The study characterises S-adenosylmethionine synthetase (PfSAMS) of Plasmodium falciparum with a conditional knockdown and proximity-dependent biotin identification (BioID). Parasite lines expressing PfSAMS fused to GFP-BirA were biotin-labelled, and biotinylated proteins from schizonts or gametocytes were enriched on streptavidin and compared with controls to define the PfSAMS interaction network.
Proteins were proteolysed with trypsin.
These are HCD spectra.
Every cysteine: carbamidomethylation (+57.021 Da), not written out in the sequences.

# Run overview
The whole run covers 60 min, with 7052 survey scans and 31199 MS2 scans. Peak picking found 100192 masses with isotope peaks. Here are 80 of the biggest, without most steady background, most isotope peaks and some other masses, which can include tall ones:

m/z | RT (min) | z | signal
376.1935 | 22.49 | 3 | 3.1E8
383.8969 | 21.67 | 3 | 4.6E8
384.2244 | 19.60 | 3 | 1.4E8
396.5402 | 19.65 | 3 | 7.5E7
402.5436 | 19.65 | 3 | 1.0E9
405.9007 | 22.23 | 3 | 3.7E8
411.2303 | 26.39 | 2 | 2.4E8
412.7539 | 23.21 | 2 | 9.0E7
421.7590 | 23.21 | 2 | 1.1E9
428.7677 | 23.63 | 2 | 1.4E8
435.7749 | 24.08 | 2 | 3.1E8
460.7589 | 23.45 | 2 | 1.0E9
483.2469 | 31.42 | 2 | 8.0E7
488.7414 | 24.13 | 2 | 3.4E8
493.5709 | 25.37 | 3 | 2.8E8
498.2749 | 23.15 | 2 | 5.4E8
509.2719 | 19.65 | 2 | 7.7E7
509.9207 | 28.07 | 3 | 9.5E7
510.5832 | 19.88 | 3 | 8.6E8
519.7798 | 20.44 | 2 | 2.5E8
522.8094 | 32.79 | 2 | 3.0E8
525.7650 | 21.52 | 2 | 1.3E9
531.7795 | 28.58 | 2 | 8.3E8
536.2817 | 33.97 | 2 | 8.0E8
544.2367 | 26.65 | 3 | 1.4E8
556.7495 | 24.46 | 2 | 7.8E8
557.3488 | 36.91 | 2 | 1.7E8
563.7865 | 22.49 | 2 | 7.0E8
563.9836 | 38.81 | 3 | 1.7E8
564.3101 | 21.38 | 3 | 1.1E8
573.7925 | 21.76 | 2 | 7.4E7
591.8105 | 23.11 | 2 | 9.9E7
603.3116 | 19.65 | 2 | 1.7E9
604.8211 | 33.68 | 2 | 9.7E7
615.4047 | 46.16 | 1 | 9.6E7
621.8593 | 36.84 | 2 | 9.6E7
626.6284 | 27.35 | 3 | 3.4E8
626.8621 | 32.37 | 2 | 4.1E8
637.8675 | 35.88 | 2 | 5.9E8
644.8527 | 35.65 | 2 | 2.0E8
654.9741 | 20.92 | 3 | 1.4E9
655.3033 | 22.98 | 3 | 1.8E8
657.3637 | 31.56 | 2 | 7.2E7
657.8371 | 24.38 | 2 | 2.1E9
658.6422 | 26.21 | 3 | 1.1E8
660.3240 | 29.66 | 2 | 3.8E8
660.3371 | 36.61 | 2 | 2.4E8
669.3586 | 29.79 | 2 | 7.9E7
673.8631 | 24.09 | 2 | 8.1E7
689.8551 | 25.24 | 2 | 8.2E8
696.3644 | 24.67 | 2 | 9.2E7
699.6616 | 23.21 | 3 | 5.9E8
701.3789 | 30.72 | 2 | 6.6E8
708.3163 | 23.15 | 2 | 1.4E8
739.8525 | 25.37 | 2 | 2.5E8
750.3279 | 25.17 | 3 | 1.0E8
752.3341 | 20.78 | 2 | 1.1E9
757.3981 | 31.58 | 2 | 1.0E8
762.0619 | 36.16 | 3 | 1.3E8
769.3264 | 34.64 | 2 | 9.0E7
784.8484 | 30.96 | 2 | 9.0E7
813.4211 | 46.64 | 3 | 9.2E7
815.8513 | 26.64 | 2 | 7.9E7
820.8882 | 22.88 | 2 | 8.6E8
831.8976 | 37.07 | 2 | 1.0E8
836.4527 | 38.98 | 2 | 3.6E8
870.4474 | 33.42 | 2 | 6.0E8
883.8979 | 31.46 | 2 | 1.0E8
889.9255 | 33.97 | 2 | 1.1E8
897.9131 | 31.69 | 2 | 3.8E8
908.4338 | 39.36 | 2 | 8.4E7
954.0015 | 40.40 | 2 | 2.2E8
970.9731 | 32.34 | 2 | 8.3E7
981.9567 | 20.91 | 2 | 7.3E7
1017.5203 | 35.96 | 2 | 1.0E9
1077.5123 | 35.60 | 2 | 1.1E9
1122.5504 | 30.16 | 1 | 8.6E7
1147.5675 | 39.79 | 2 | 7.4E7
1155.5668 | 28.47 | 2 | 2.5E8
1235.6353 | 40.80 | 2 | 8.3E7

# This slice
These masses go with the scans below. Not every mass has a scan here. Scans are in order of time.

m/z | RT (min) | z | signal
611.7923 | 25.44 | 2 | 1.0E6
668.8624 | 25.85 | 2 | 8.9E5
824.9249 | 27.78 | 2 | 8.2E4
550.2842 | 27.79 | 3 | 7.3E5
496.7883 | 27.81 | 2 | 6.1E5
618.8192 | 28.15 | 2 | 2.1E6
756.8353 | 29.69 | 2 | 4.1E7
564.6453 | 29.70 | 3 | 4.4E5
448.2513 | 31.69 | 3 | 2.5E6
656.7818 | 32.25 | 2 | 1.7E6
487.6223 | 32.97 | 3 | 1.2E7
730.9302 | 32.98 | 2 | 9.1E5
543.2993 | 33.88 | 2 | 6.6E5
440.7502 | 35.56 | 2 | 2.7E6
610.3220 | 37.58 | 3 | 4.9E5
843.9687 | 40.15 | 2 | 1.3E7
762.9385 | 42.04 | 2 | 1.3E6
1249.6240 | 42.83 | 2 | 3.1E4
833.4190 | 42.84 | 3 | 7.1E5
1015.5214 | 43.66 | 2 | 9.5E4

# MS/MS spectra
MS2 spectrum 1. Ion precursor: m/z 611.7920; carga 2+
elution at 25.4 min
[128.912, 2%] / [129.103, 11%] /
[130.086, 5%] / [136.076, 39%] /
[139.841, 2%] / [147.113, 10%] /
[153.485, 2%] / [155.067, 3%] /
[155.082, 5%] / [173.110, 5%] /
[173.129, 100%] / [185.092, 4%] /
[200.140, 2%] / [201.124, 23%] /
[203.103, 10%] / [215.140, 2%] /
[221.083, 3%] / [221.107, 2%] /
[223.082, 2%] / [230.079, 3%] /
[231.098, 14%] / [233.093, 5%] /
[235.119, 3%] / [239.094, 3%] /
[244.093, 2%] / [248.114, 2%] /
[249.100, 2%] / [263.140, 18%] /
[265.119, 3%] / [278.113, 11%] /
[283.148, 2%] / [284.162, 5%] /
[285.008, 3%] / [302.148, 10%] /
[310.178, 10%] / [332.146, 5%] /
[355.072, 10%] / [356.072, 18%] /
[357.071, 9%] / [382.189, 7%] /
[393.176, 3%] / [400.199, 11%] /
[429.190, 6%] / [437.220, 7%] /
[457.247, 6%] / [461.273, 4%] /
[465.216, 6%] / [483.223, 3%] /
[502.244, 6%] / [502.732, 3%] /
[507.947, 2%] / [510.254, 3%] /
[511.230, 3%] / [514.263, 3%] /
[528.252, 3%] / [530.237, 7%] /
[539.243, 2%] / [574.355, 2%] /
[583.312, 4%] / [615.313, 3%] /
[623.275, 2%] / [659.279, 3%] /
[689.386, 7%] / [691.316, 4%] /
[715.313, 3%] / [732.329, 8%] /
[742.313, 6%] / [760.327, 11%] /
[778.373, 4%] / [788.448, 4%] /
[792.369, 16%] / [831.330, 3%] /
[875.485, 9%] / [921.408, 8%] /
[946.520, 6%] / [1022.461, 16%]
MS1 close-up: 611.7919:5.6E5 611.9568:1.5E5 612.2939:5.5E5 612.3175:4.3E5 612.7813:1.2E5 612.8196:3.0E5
Rank 1: SITETYQHPF
Confidence: secure, 99%
Peak annotations: 136.076: imm Y, 173.129: a2, 201.124: b2, 203.103: internal TE-28, 215.140: internal IT, 231.098: internal TE, 235.119: internal HP, 263.140: y2, 265.119: internal TY, 284.162: b3-18, 332.146: internal TET, 382.189: y3-18, 393.176: internal TYQ, 400.199: y3, 429.190: internal YQH, 502.732: y8-18^2+, 511.230: y4-17, 528.252: y4, 530.237: internal TYQH, 691.316: y5, 792.369: y6, 921.408: y7, 1022.461: y8

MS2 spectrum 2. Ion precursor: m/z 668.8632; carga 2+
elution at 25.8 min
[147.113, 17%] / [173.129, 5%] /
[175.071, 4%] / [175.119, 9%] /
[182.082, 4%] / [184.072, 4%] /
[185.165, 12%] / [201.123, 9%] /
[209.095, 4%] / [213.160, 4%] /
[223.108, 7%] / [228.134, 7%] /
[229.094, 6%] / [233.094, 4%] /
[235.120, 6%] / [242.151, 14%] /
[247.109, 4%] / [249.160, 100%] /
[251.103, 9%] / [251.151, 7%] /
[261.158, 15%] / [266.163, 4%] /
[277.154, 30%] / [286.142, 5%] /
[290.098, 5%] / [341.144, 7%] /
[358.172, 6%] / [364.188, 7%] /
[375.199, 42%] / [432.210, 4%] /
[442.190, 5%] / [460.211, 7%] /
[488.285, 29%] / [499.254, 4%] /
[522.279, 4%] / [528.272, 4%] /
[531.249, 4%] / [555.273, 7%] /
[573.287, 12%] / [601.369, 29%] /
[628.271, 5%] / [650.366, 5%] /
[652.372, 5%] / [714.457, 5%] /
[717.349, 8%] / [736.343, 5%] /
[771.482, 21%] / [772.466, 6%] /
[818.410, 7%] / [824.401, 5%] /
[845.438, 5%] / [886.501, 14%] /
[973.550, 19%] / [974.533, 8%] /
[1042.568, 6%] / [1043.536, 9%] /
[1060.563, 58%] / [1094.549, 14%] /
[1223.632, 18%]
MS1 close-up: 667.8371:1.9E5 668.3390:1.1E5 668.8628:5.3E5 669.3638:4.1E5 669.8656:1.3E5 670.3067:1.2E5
Rank 1: IYSSDGILINNK
Confidence: secure, 99%
Peak annotations: 147.113: y1, 175.071: internal SS, 223.108: internal YS-28, 228.134: internal IN, 229.094: internal NN, 233.094: internal YS-18, 249.160: a2, 251.103: internal YS, 261.158: y2, 277.154: b2, 286.142: internal DGI, 290.098: internal SSD, 358.172: y3-17, 364.188: b3, 375.199: y3, 488.285: y4, 522.279: y10-17^2+, 601.369: y5, 714.457: y6, 736.343: b7, 771.482: y7, 886.501: y8, 973.550: y9, 1042.568: y10-18, 1043.536: y10-17, 1060.563: y10, 1223.632: y11

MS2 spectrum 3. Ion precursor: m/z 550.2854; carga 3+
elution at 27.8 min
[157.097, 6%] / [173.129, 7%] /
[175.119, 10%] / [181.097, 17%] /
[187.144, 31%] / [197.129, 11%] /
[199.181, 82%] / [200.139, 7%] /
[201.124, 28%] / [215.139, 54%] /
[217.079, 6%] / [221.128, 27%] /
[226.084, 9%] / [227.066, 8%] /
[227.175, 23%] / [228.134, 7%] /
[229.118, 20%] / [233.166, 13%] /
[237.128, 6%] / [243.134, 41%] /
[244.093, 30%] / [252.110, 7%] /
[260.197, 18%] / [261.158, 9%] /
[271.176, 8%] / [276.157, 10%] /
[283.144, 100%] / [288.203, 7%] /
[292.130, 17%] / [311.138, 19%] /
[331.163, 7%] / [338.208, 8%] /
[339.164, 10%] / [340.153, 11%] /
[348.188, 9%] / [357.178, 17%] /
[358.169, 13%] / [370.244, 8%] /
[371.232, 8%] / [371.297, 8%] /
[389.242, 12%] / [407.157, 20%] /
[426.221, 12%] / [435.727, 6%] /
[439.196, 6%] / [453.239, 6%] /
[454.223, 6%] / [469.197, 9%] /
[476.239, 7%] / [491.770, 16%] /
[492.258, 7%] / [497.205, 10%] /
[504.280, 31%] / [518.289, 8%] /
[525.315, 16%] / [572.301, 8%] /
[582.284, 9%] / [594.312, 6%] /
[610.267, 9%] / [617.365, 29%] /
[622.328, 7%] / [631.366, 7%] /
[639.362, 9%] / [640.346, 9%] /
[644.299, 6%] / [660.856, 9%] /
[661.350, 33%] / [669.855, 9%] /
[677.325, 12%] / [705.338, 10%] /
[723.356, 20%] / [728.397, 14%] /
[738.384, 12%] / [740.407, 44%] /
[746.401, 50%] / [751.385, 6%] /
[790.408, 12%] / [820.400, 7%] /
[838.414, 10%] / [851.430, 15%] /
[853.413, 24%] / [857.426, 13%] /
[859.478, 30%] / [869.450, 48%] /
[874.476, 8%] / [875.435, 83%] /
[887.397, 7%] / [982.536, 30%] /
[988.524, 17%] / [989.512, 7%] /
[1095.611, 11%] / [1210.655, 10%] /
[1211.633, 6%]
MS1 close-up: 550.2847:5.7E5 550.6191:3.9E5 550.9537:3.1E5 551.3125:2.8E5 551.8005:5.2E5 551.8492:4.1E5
Rank 1: FYQDLLETNHQLK
Confidence: secure, 99%
Peak annotations: 260.197: y2, 283.144: a2, 311.138: b2, 357.178: internal QDL, 370.244: y3-18, 371.232: y3-17, 407.157: internal YQD, 426.221: y7-18^2+, 439.196: b3, 491.770: y8^2+, 525.315: y4, 622.328: y5-17, 639.362: y5, 660.856: y11-18^2+, 661.350: y11-17^2+, 669.855: y11^2+, 740.407: y6, 751.385: y12^2+, 851.430: y7-18, 869.450: y7, 982.536: y8, 1095.611: y9, 1210.655: y10

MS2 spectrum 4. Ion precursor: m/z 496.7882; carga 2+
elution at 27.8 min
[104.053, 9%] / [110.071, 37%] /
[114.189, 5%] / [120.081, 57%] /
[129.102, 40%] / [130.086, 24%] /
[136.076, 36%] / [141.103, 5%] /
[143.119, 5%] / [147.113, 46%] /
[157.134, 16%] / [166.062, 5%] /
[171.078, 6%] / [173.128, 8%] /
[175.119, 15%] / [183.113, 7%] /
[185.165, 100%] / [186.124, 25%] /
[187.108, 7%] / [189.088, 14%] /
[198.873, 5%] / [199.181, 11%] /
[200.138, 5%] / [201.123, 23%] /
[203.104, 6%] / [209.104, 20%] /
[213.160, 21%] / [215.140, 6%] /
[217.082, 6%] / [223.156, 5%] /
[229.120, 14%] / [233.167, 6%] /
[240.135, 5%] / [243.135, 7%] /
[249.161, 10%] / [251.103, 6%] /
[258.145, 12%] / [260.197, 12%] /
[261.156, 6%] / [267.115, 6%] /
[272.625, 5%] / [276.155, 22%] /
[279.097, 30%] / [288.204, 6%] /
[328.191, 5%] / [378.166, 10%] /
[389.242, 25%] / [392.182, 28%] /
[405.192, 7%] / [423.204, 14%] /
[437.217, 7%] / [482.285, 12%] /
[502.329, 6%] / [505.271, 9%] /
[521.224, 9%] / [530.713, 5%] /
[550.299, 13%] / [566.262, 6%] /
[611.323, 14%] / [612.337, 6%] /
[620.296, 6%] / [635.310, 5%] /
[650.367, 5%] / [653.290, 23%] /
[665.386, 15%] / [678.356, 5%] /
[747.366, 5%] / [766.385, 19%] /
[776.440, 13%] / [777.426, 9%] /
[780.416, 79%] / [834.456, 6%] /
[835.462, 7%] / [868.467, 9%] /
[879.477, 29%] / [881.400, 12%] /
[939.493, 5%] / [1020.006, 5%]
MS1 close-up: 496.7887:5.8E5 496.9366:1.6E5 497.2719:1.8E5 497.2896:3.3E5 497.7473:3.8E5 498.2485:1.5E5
Rank 1: IVDYILEK
Confidence: secure, 98%
Peak annotations: 129.102: y1-18, 130.086: y1-17, 136.076: imm Y, 147.113: y1, 185.165: a2, 213.160: b2, 258.145: y2-18, 276.155: y2, 328.191: b3, 378.166: internal VDY, 389.242: y3, 392.182: internal DYI, 502.329: y4, 665.386: y5, 780.416: y6, 879.477: y7

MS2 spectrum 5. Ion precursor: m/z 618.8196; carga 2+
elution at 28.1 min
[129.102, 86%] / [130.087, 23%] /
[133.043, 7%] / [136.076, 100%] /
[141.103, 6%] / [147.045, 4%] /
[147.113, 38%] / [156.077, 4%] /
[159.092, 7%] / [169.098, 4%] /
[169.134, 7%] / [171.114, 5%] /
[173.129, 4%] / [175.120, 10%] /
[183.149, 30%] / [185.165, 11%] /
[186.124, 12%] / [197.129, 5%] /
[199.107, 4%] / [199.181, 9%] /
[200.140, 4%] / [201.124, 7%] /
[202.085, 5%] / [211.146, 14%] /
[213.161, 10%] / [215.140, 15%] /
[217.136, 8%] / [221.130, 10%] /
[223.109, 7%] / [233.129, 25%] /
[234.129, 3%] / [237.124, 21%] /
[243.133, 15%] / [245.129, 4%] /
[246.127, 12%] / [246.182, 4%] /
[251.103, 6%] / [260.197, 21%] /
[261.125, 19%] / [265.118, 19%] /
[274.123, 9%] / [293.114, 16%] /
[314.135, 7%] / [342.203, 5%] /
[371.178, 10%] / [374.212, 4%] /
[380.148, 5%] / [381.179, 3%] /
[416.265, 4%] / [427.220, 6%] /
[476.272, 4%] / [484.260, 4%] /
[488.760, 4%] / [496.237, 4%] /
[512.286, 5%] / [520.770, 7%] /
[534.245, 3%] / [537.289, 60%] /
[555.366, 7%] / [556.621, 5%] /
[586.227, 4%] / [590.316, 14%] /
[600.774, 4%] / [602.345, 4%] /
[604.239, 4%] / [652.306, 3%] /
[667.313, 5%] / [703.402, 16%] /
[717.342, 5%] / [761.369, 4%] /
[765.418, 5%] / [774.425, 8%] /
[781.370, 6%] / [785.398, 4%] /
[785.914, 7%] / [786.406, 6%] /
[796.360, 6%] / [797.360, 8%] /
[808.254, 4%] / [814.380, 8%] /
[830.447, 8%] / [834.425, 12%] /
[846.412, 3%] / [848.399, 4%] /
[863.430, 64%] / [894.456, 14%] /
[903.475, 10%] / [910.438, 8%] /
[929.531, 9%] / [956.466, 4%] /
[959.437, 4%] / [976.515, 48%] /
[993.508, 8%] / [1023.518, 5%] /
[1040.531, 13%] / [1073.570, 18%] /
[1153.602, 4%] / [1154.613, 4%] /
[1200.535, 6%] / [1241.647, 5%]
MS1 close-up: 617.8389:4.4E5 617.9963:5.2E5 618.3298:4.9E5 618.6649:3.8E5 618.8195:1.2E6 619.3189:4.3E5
Rank 1: YPLCINSEIK
Confidence: secure, 99%
Peak annotations: 129.102: y1-18, 130.087: y1-17, 133.043: imm C(cam), 136.076: imm Y, 147.113: y1, 183.149: internal PL-28, 211.146: internal PL, 215.140: internal EI-28, 233.129: a2, 243.133: internal EI, 246.127: internal LC-28, 260.197: y2, 261.125: b2, 274.123: internal LC, 371.178: internal PLC, 374.212: b3, 476.272: y4, 484.260: internal PLCI, 488.760: y8^2+, 534.245: b4, 537.289: y9^2+, 590.316: y5, 703.402: y6, 761.369: b6, 846.412: y7-17, 848.399: b7, 863.430: y7, 959.437: b8-18, 976.515: y8, 1073.570: y9
Likely also present: GKPTDLSIHETAWGLAR, charge 3, m/z 618.00; its peaks: 175.120: y1, 186.124: b2, 416.265: y4, 602.345: y5, 774.425: y7, 903.475: y8, 1040.531: y9

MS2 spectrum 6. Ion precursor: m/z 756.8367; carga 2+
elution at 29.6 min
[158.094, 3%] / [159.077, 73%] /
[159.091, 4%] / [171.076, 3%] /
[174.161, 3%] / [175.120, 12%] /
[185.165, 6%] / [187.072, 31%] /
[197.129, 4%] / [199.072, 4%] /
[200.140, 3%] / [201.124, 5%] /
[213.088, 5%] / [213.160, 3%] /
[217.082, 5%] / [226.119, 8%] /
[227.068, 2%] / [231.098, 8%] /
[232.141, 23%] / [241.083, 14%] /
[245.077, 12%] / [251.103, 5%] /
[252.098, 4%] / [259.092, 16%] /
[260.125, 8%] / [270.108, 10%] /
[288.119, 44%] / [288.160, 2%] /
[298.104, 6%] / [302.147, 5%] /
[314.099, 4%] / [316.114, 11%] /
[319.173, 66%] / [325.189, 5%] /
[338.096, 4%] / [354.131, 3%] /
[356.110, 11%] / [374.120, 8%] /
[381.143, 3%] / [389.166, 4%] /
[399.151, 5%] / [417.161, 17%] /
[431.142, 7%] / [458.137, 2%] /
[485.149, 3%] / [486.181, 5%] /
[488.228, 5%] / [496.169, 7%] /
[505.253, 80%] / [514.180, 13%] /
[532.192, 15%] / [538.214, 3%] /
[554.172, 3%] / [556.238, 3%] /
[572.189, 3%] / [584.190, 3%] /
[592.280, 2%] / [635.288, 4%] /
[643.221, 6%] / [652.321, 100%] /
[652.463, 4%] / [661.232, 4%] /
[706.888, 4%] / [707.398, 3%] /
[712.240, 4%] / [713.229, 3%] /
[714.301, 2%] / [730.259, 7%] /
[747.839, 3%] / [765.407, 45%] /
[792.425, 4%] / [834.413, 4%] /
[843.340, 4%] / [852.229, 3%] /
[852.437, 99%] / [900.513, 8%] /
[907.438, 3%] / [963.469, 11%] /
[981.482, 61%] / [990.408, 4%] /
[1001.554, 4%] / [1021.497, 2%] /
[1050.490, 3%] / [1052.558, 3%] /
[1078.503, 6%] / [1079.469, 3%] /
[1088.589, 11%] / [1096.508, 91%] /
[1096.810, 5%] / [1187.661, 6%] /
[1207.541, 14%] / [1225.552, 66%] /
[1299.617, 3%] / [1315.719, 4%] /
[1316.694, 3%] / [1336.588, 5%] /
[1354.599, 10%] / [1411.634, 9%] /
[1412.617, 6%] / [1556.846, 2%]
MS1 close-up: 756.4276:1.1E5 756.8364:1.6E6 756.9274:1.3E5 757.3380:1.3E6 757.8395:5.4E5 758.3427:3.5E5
Rank 1: TGEEDESLFWSGR
Confidence: secure, 99%
Peak annotations: 158.094: y1-17, 159.077: b2, 159.091: imm W, 175.120: y1, 187.072: internal GE, 199.072: internal ES-18, 201.124: internal SL, 217.082: internal ES, 227.068: internal ED-18, 231.098: internal EE-28, 232.141: y2, 241.083: internal EE-18, 245.077: internal ED, 259.092: internal EE, 260.125: a3, 270.108: b3-18, 288.119: b3, 298.104: internal GEE-18, 302.147: y3-17, 316.114: internal GEE, 319.173: y3, 356.110: internal EED-18, 374.120: internal EED, 389.166: a4, 399.151: b4-18, 417.161: b4, 431.142: internal GEED, 488.228: y4-17, 505.253: y4, 514.180: b5-18, 532.192: b5, 643.221: b6-18, 652.321: y5, 661.232: b6, 730.259: b7-18, 765.407: y6, 843.340: b8-18, 852.437: y7, 963.469: y8-18, 981.482: y8, 990.408: b9-18, 1078.503: y9-18, 1096.508: y9, 1207.541: y10-18, 1225.552: y10, 1336.588: y11-18, 1354.599: y11
Likely also present: VPQVSTPTLVEVSR, charge 2, m/z 756.43; its peaks: 197.129: b2, 325.189: b3, 900.513: y8, 1187.661: y11, 1315.719: y12

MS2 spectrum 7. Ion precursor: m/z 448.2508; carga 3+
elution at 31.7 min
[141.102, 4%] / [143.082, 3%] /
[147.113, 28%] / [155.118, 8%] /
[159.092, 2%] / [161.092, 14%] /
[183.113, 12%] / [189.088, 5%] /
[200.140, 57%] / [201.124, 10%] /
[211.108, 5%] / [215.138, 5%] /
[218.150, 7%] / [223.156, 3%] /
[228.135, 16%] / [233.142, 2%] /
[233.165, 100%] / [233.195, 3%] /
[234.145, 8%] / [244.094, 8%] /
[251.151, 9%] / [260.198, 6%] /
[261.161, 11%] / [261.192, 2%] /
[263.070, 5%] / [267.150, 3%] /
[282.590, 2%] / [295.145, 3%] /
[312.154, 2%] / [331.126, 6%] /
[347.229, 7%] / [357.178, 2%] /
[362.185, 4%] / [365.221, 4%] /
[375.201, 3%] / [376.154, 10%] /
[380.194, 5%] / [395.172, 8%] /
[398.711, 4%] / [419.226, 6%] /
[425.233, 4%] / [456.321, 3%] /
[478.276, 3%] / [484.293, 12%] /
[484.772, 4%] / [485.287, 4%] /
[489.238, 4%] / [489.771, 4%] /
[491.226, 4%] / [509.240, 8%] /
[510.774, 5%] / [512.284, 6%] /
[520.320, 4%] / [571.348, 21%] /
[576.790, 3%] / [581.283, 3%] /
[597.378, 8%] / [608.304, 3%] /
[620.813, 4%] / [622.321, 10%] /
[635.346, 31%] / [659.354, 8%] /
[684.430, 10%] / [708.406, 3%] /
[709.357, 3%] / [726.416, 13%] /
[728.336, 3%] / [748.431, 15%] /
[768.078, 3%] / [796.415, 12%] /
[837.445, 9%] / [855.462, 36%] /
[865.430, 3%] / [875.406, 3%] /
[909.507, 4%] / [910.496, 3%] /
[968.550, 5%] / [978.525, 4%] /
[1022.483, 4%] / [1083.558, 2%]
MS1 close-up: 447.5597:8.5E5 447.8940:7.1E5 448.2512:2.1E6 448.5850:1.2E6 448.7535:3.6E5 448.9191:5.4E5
Rank 1: FINIEEIHLSK
Confidence: secure, 99%
Peak annotations: 147.113: y1, 233.165: a2, 234.145: y2, 261.161: b2, 347.229: y3, 357.178: internal NIE, 362.185: internal EIH-18, 375.201: b3, 380.194: internal EIH, 419.226: y7-18^2+, 484.293: y4, 484.772: y8^2+, 509.240: internal EEIH, 597.378: y5, 708.406: y6-18, 726.416: y6, 837.445: y7-18, 855.462: y7, 968.550: y8

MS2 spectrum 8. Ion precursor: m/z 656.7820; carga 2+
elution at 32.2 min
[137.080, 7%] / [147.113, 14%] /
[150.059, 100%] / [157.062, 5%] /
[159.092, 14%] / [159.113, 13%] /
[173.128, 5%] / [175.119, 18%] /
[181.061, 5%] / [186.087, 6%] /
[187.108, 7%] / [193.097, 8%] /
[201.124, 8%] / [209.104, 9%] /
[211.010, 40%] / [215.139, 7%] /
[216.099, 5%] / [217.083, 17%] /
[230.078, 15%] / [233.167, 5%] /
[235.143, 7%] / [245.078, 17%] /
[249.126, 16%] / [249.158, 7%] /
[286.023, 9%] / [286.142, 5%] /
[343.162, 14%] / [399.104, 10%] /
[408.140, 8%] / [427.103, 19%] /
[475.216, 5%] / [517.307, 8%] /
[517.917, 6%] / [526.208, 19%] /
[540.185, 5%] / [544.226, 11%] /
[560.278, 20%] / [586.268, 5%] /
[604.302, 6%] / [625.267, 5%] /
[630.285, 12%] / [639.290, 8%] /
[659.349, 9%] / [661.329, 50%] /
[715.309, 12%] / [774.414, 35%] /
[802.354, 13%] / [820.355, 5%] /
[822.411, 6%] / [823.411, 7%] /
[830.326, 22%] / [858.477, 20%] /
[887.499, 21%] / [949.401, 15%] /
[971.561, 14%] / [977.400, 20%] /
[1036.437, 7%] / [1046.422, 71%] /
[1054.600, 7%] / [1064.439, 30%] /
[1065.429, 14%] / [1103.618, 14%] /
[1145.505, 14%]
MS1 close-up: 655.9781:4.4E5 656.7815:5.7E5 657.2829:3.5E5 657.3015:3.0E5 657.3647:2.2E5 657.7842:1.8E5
Rank 1: DEYLHGDFSVM
Confidence: secure, 99%
Peak annotations: 150.059: y1, 217.083: a2, 245.078: b2, 249.126: y2, 408.140: b3, 715.309: b6, 830.326: b7, 949.401: a8, 977.400: b8, 1036.437: a9, 1046.422: b9-18, 1064.439: b9, 1145.505: b10-18

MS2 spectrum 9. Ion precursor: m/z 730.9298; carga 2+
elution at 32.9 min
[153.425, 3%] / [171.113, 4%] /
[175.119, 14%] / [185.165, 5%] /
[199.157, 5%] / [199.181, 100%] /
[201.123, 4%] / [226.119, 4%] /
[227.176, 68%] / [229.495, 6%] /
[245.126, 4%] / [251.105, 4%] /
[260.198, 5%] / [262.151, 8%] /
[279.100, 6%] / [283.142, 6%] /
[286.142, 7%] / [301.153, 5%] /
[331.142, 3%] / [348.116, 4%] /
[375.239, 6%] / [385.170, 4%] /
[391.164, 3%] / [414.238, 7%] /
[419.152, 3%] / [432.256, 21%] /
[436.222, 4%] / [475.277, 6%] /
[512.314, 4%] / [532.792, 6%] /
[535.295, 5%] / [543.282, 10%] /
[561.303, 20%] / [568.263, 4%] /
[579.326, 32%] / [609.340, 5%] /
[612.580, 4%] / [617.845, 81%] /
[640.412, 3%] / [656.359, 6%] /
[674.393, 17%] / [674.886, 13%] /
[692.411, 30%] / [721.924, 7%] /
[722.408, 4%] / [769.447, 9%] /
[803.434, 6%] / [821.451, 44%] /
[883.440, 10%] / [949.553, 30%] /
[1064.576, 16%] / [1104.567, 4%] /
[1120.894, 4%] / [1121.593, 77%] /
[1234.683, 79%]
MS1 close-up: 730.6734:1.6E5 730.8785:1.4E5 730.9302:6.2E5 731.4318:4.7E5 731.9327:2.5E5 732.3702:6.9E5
Rank 1: LIIGDKEIFGISR
Confidence: secure, 99%
Peak annotations: 171.113: internal IG, 175.119: y1, 199.181: a2, 201.123: internal IS, 227.176: b2, 245.126: y2-17, 262.151: y2, 286.142: internal IGD, 301.153: internal GDK, 375.239: y3, 414.238: internal IGDK, 432.256: y4, 475.277: y8^2+, 512.314: b5, 532.792: y9^2+, 535.295: b10-17^2+, 561.303: y10^2+, 579.326: y5, 617.845: y11^2+, 640.412: b6, 674.393: y12^2+, 692.411: y6, 721.924: parent-18^2+, 722.408: parent-17^2+, 769.447: b7, 803.434: y7-18, 821.451: y7, 949.553: y8, 1064.576: y9, 1104.567: y10-17, 1121.593: y10, 1234.683: y11

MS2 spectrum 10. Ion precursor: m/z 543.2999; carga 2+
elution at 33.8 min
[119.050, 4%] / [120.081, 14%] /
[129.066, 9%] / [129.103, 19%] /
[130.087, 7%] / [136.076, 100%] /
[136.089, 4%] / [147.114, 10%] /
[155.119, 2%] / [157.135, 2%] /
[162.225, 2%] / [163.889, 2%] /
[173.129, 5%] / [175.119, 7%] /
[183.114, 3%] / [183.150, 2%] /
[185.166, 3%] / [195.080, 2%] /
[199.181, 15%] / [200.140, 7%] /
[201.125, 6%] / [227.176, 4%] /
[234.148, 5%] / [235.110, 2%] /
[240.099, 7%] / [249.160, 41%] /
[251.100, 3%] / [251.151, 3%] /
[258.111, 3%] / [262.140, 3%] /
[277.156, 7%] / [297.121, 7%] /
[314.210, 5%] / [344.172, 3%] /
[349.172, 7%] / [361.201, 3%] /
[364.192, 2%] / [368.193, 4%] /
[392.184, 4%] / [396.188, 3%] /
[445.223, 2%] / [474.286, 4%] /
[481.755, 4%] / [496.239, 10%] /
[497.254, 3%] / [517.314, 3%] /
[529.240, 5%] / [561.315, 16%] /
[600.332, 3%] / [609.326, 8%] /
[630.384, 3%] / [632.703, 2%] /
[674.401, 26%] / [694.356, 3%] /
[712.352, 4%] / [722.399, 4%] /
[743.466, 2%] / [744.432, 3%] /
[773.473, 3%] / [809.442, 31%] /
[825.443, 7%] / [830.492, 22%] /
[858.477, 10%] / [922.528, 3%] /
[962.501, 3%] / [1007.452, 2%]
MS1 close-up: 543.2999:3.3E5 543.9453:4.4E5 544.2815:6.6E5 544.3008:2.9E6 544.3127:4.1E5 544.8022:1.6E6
Rank 1: YLSIIFSDK
Confidence: secure, 99%
Peak annotations: 120.081: imm F, 129.103: y1-18, 130.087: y1-17, 136.076: imm Y, 147.114: y1, 173.129: internal LS-28, 183.114: internal LS-18, 199.181: internal II-28, 201.125: internal LS, 227.176: internal II, 235.110: internal FS, 249.160: a2, 262.140: y2, 277.156: b2, 314.210: internal LSI, 349.172: y3, 364.192: b3, 496.239: y4, 609.326: y5, 722.399: y6, 809.442: y7, 922.528: y8

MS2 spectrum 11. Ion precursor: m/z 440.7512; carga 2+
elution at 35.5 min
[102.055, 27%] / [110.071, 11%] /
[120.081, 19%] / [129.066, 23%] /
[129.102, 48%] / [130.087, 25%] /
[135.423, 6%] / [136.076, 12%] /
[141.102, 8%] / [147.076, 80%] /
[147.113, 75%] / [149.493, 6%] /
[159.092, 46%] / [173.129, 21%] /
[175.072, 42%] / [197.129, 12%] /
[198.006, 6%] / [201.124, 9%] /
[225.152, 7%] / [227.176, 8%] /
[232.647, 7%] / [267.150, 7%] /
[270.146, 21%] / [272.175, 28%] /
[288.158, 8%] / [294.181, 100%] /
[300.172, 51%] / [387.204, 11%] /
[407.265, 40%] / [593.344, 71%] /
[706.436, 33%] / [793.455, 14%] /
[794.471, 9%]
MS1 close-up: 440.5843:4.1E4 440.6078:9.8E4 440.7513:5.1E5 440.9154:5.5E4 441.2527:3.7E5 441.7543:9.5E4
Rank 1: SSLWIFK
Confidence: secure, 99%
Peak annotations: 120.081: imm F, 129.102: y1-18, 130.087: y1-17, 147.076: a2, 147.113: y1, 159.092: imm W, 173.129: internal SL-28, 175.072: b2, 201.124: internal SL, 270.146: b3-18, 272.175: internal LW-28, 288.158: b3, 294.181: y2, 300.172: internal LW, 387.204: internal SLW, 407.265: y3, 593.344: y4, 706.436: y5, 793.455: y6

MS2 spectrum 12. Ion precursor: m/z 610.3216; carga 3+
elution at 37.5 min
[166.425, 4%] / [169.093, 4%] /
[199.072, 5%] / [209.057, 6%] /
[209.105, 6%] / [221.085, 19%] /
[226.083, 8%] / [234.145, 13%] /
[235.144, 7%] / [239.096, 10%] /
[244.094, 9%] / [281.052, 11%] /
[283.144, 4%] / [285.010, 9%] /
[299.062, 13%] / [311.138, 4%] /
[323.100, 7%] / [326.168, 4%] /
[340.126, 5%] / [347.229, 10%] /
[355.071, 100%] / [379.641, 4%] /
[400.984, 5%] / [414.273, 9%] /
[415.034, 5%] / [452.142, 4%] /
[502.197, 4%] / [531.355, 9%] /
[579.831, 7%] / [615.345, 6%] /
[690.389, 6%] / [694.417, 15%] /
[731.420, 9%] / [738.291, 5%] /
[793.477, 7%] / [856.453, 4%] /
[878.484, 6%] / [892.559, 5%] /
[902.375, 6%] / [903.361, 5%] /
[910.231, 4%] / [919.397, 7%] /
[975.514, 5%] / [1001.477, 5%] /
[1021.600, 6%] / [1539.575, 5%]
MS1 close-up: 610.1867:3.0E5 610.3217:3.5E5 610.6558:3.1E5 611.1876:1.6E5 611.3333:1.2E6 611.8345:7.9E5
Rank 1: ENNELAHEVVYAILSK
Confidence: secure, 99%
Peak annotations: 226.083: b2-18, 234.145: y2, 244.094: b2, 340.126: b3-18, 347.229: y3, 531.355: y5, 579.831: y10^2+, 615.345: y11^2+, 694.417: y6, 793.477: y7, 892.559: y8, 919.397: b8-18, 1021.600: y9

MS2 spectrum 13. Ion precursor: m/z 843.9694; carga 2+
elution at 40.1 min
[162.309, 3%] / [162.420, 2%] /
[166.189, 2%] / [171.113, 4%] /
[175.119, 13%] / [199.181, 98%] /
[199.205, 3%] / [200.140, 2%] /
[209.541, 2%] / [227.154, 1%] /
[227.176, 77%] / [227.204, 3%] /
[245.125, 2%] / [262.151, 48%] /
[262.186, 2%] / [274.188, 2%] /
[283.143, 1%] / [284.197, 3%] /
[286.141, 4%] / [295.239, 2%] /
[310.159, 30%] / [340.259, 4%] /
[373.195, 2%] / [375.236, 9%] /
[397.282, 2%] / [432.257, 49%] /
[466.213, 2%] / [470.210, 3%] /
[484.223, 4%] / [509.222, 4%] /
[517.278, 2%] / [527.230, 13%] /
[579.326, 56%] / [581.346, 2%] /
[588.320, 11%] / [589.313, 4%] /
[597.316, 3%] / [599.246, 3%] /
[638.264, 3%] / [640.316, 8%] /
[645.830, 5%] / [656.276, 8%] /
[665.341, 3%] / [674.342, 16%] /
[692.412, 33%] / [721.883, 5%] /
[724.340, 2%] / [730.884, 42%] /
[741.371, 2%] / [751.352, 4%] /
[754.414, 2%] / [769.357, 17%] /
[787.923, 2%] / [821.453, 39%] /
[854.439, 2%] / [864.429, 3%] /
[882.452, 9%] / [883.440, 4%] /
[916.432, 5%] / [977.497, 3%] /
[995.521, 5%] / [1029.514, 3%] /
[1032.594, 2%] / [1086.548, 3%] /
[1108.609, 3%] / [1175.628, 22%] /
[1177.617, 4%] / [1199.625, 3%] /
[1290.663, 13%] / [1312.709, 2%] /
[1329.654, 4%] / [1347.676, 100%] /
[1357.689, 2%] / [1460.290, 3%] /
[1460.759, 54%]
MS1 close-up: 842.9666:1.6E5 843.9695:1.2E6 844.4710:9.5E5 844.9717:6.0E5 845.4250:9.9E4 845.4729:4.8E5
Relative to scan 9, this peptide measures about 226.08 Da heavier. Recurring here: that scan's b2, y1, y2, y3, y4, y5, y6 and y7. Moved by the same mass, divided by the ion's charge: that scan's b7 to 995.521, y8 to 1175.628, y8^2+ to 588.320, y9 to 1290.663, y9^2+ to 645.830.
Rank 1: LIIGDK[Biotin]EIFGISR
Confidence: probable, 90%
Peak annotations: 171.113: internal IG, 175.119: y1, 199.181: a2, 227.176: b2, 245.125: y2-17, 262.151: y2, 284.197: internal IIG, 286.141: internal IGD, 340.259: b3, 375.236: y3, 397.282: b4, 432.257: y4, 466.213: internal K[Biotin]E-18, 470.210: internal DK[Biotin], 484.223: internal K[Biotin]E, 527.230: internal GDK[Biotin], 579.326: y5, 588.320: y8^2+, 599.246: internal DK[Biotin]E, 640.316: internal IGDK[Biotin], 645.830: y9^2+, 656.276: internal GDK[Biotin]E, 665.341: y10-18^2+, 674.342: y10^2+, 692.412: y6, 721.883: y11-18^2+, 730.884: y11^2+, 821.453: y7, 995.521: b7, 1108.609: b8, 1175.628: y8, 1290.663: y9, 1312.709: b10, 1329.654: y10-18, 1347.676: y10, 1460.759: y11

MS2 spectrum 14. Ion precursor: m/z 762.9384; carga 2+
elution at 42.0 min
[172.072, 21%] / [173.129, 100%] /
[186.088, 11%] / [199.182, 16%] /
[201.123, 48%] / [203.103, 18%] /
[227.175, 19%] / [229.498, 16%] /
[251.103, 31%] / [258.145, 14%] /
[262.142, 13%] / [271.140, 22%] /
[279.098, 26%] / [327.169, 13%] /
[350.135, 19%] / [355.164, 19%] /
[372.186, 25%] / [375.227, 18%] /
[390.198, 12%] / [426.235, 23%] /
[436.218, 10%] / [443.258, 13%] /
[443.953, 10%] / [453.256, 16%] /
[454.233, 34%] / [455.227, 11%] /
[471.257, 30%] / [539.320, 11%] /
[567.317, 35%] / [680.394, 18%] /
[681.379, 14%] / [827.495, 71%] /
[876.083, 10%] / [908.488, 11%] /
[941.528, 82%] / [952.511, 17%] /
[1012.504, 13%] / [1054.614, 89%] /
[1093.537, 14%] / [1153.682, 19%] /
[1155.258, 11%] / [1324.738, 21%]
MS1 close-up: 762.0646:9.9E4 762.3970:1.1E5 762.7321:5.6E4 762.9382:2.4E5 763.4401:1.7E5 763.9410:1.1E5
Rank 1: SLGNVINPLEIIDK
Confidence: secure, 99%
Peak annotations: 172.072: internal GN, 173.129: a2, 199.182: internal II-28, 201.123: b2, 227.175: internal II, 258.145: b3, 262.142: y2, 271.140: internal GNV, 355.164: b4-17, 372.186: b4, 375.227: y3, 443.258: a5, 454.233: b5-17, 471.257: b5, 567.317: b6-17, 681.379: internal PLEIID, 827.495: y7, 941.528: y8, 1054.614: y9, 1153.682: y10, 1324.738: y12

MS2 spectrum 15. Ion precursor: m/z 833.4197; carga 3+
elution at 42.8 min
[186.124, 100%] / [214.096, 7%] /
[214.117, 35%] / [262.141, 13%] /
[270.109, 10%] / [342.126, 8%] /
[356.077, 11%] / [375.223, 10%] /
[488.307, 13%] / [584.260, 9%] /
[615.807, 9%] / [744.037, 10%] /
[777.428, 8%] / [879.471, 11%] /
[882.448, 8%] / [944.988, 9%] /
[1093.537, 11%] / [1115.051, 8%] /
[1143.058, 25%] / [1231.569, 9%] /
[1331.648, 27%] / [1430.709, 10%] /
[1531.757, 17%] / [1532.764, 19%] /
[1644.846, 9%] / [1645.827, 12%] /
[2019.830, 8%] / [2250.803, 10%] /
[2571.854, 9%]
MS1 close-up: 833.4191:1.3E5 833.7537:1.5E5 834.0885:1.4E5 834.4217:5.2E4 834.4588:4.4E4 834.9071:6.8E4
Rank 1: NVGPDEELITVTHEDVFDLLDK
Confidence: secure, 99%
Peak annotations: 186.124: a2, 214.117: b2, 262.141: y2, 270.109: internal GPD, 342.126: internal PDE, 375.223: y3, 488.307: y4, 615.807: y10^2+, 879.471: y15^2+, 1093.537: y9, 1143.058: y20^2+, 1331.648: y11, 1430.709: y12, 1531.757: y13, 1532.764: y13 13C, 1644.846: y14

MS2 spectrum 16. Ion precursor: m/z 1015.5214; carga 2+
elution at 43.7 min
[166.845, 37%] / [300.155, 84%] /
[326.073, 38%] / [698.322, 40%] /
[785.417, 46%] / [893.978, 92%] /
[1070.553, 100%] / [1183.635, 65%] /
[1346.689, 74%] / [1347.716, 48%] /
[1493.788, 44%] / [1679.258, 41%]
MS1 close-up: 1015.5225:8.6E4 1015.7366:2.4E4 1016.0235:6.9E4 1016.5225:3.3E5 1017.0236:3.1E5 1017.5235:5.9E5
Rank 1: GDAPPVFYLN[Deamidated]GINFTYLK
Confidence: probable, 85%
Peak annotations: 785.417: y6, 893.978: y15^2+, 1070.553: y9, 1183.635: y10, 1346.689: y11, 1493.788: y12

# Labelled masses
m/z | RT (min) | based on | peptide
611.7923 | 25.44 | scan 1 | SITETYQHPF
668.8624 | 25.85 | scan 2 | IYSSDGILINNK
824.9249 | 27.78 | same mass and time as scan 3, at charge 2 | FYQDLLETNHQLK
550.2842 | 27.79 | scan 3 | FYQDLLETNHQLK
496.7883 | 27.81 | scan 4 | IVDYILEK
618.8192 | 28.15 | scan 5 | YPLCINSEIK
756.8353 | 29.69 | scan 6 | TGEEDESLFWSGR
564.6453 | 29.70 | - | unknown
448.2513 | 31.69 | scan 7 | FINIEEIHLSK
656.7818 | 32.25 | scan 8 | DEYLHGDFSVM
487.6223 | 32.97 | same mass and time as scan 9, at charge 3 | LIIGDKEIFGISR
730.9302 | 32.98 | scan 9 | LIIGDKEIFGISR
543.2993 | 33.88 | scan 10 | YLSIIFSDK
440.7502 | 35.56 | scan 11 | SSLWIFK
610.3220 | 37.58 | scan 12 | ENNELAHEVVYAILSK
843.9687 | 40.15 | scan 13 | LIIGDK[Biotin]EIFGISR
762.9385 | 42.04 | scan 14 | SLGNVINPLEIIDK
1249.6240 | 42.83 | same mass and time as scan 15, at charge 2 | NVGPDEELITVTHEDVFDLLDK
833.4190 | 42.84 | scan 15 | NVGPDEELITVTHEDVFDLLDK
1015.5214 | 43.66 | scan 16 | GDAPPVFYLN[Deamidated]GINFTYLK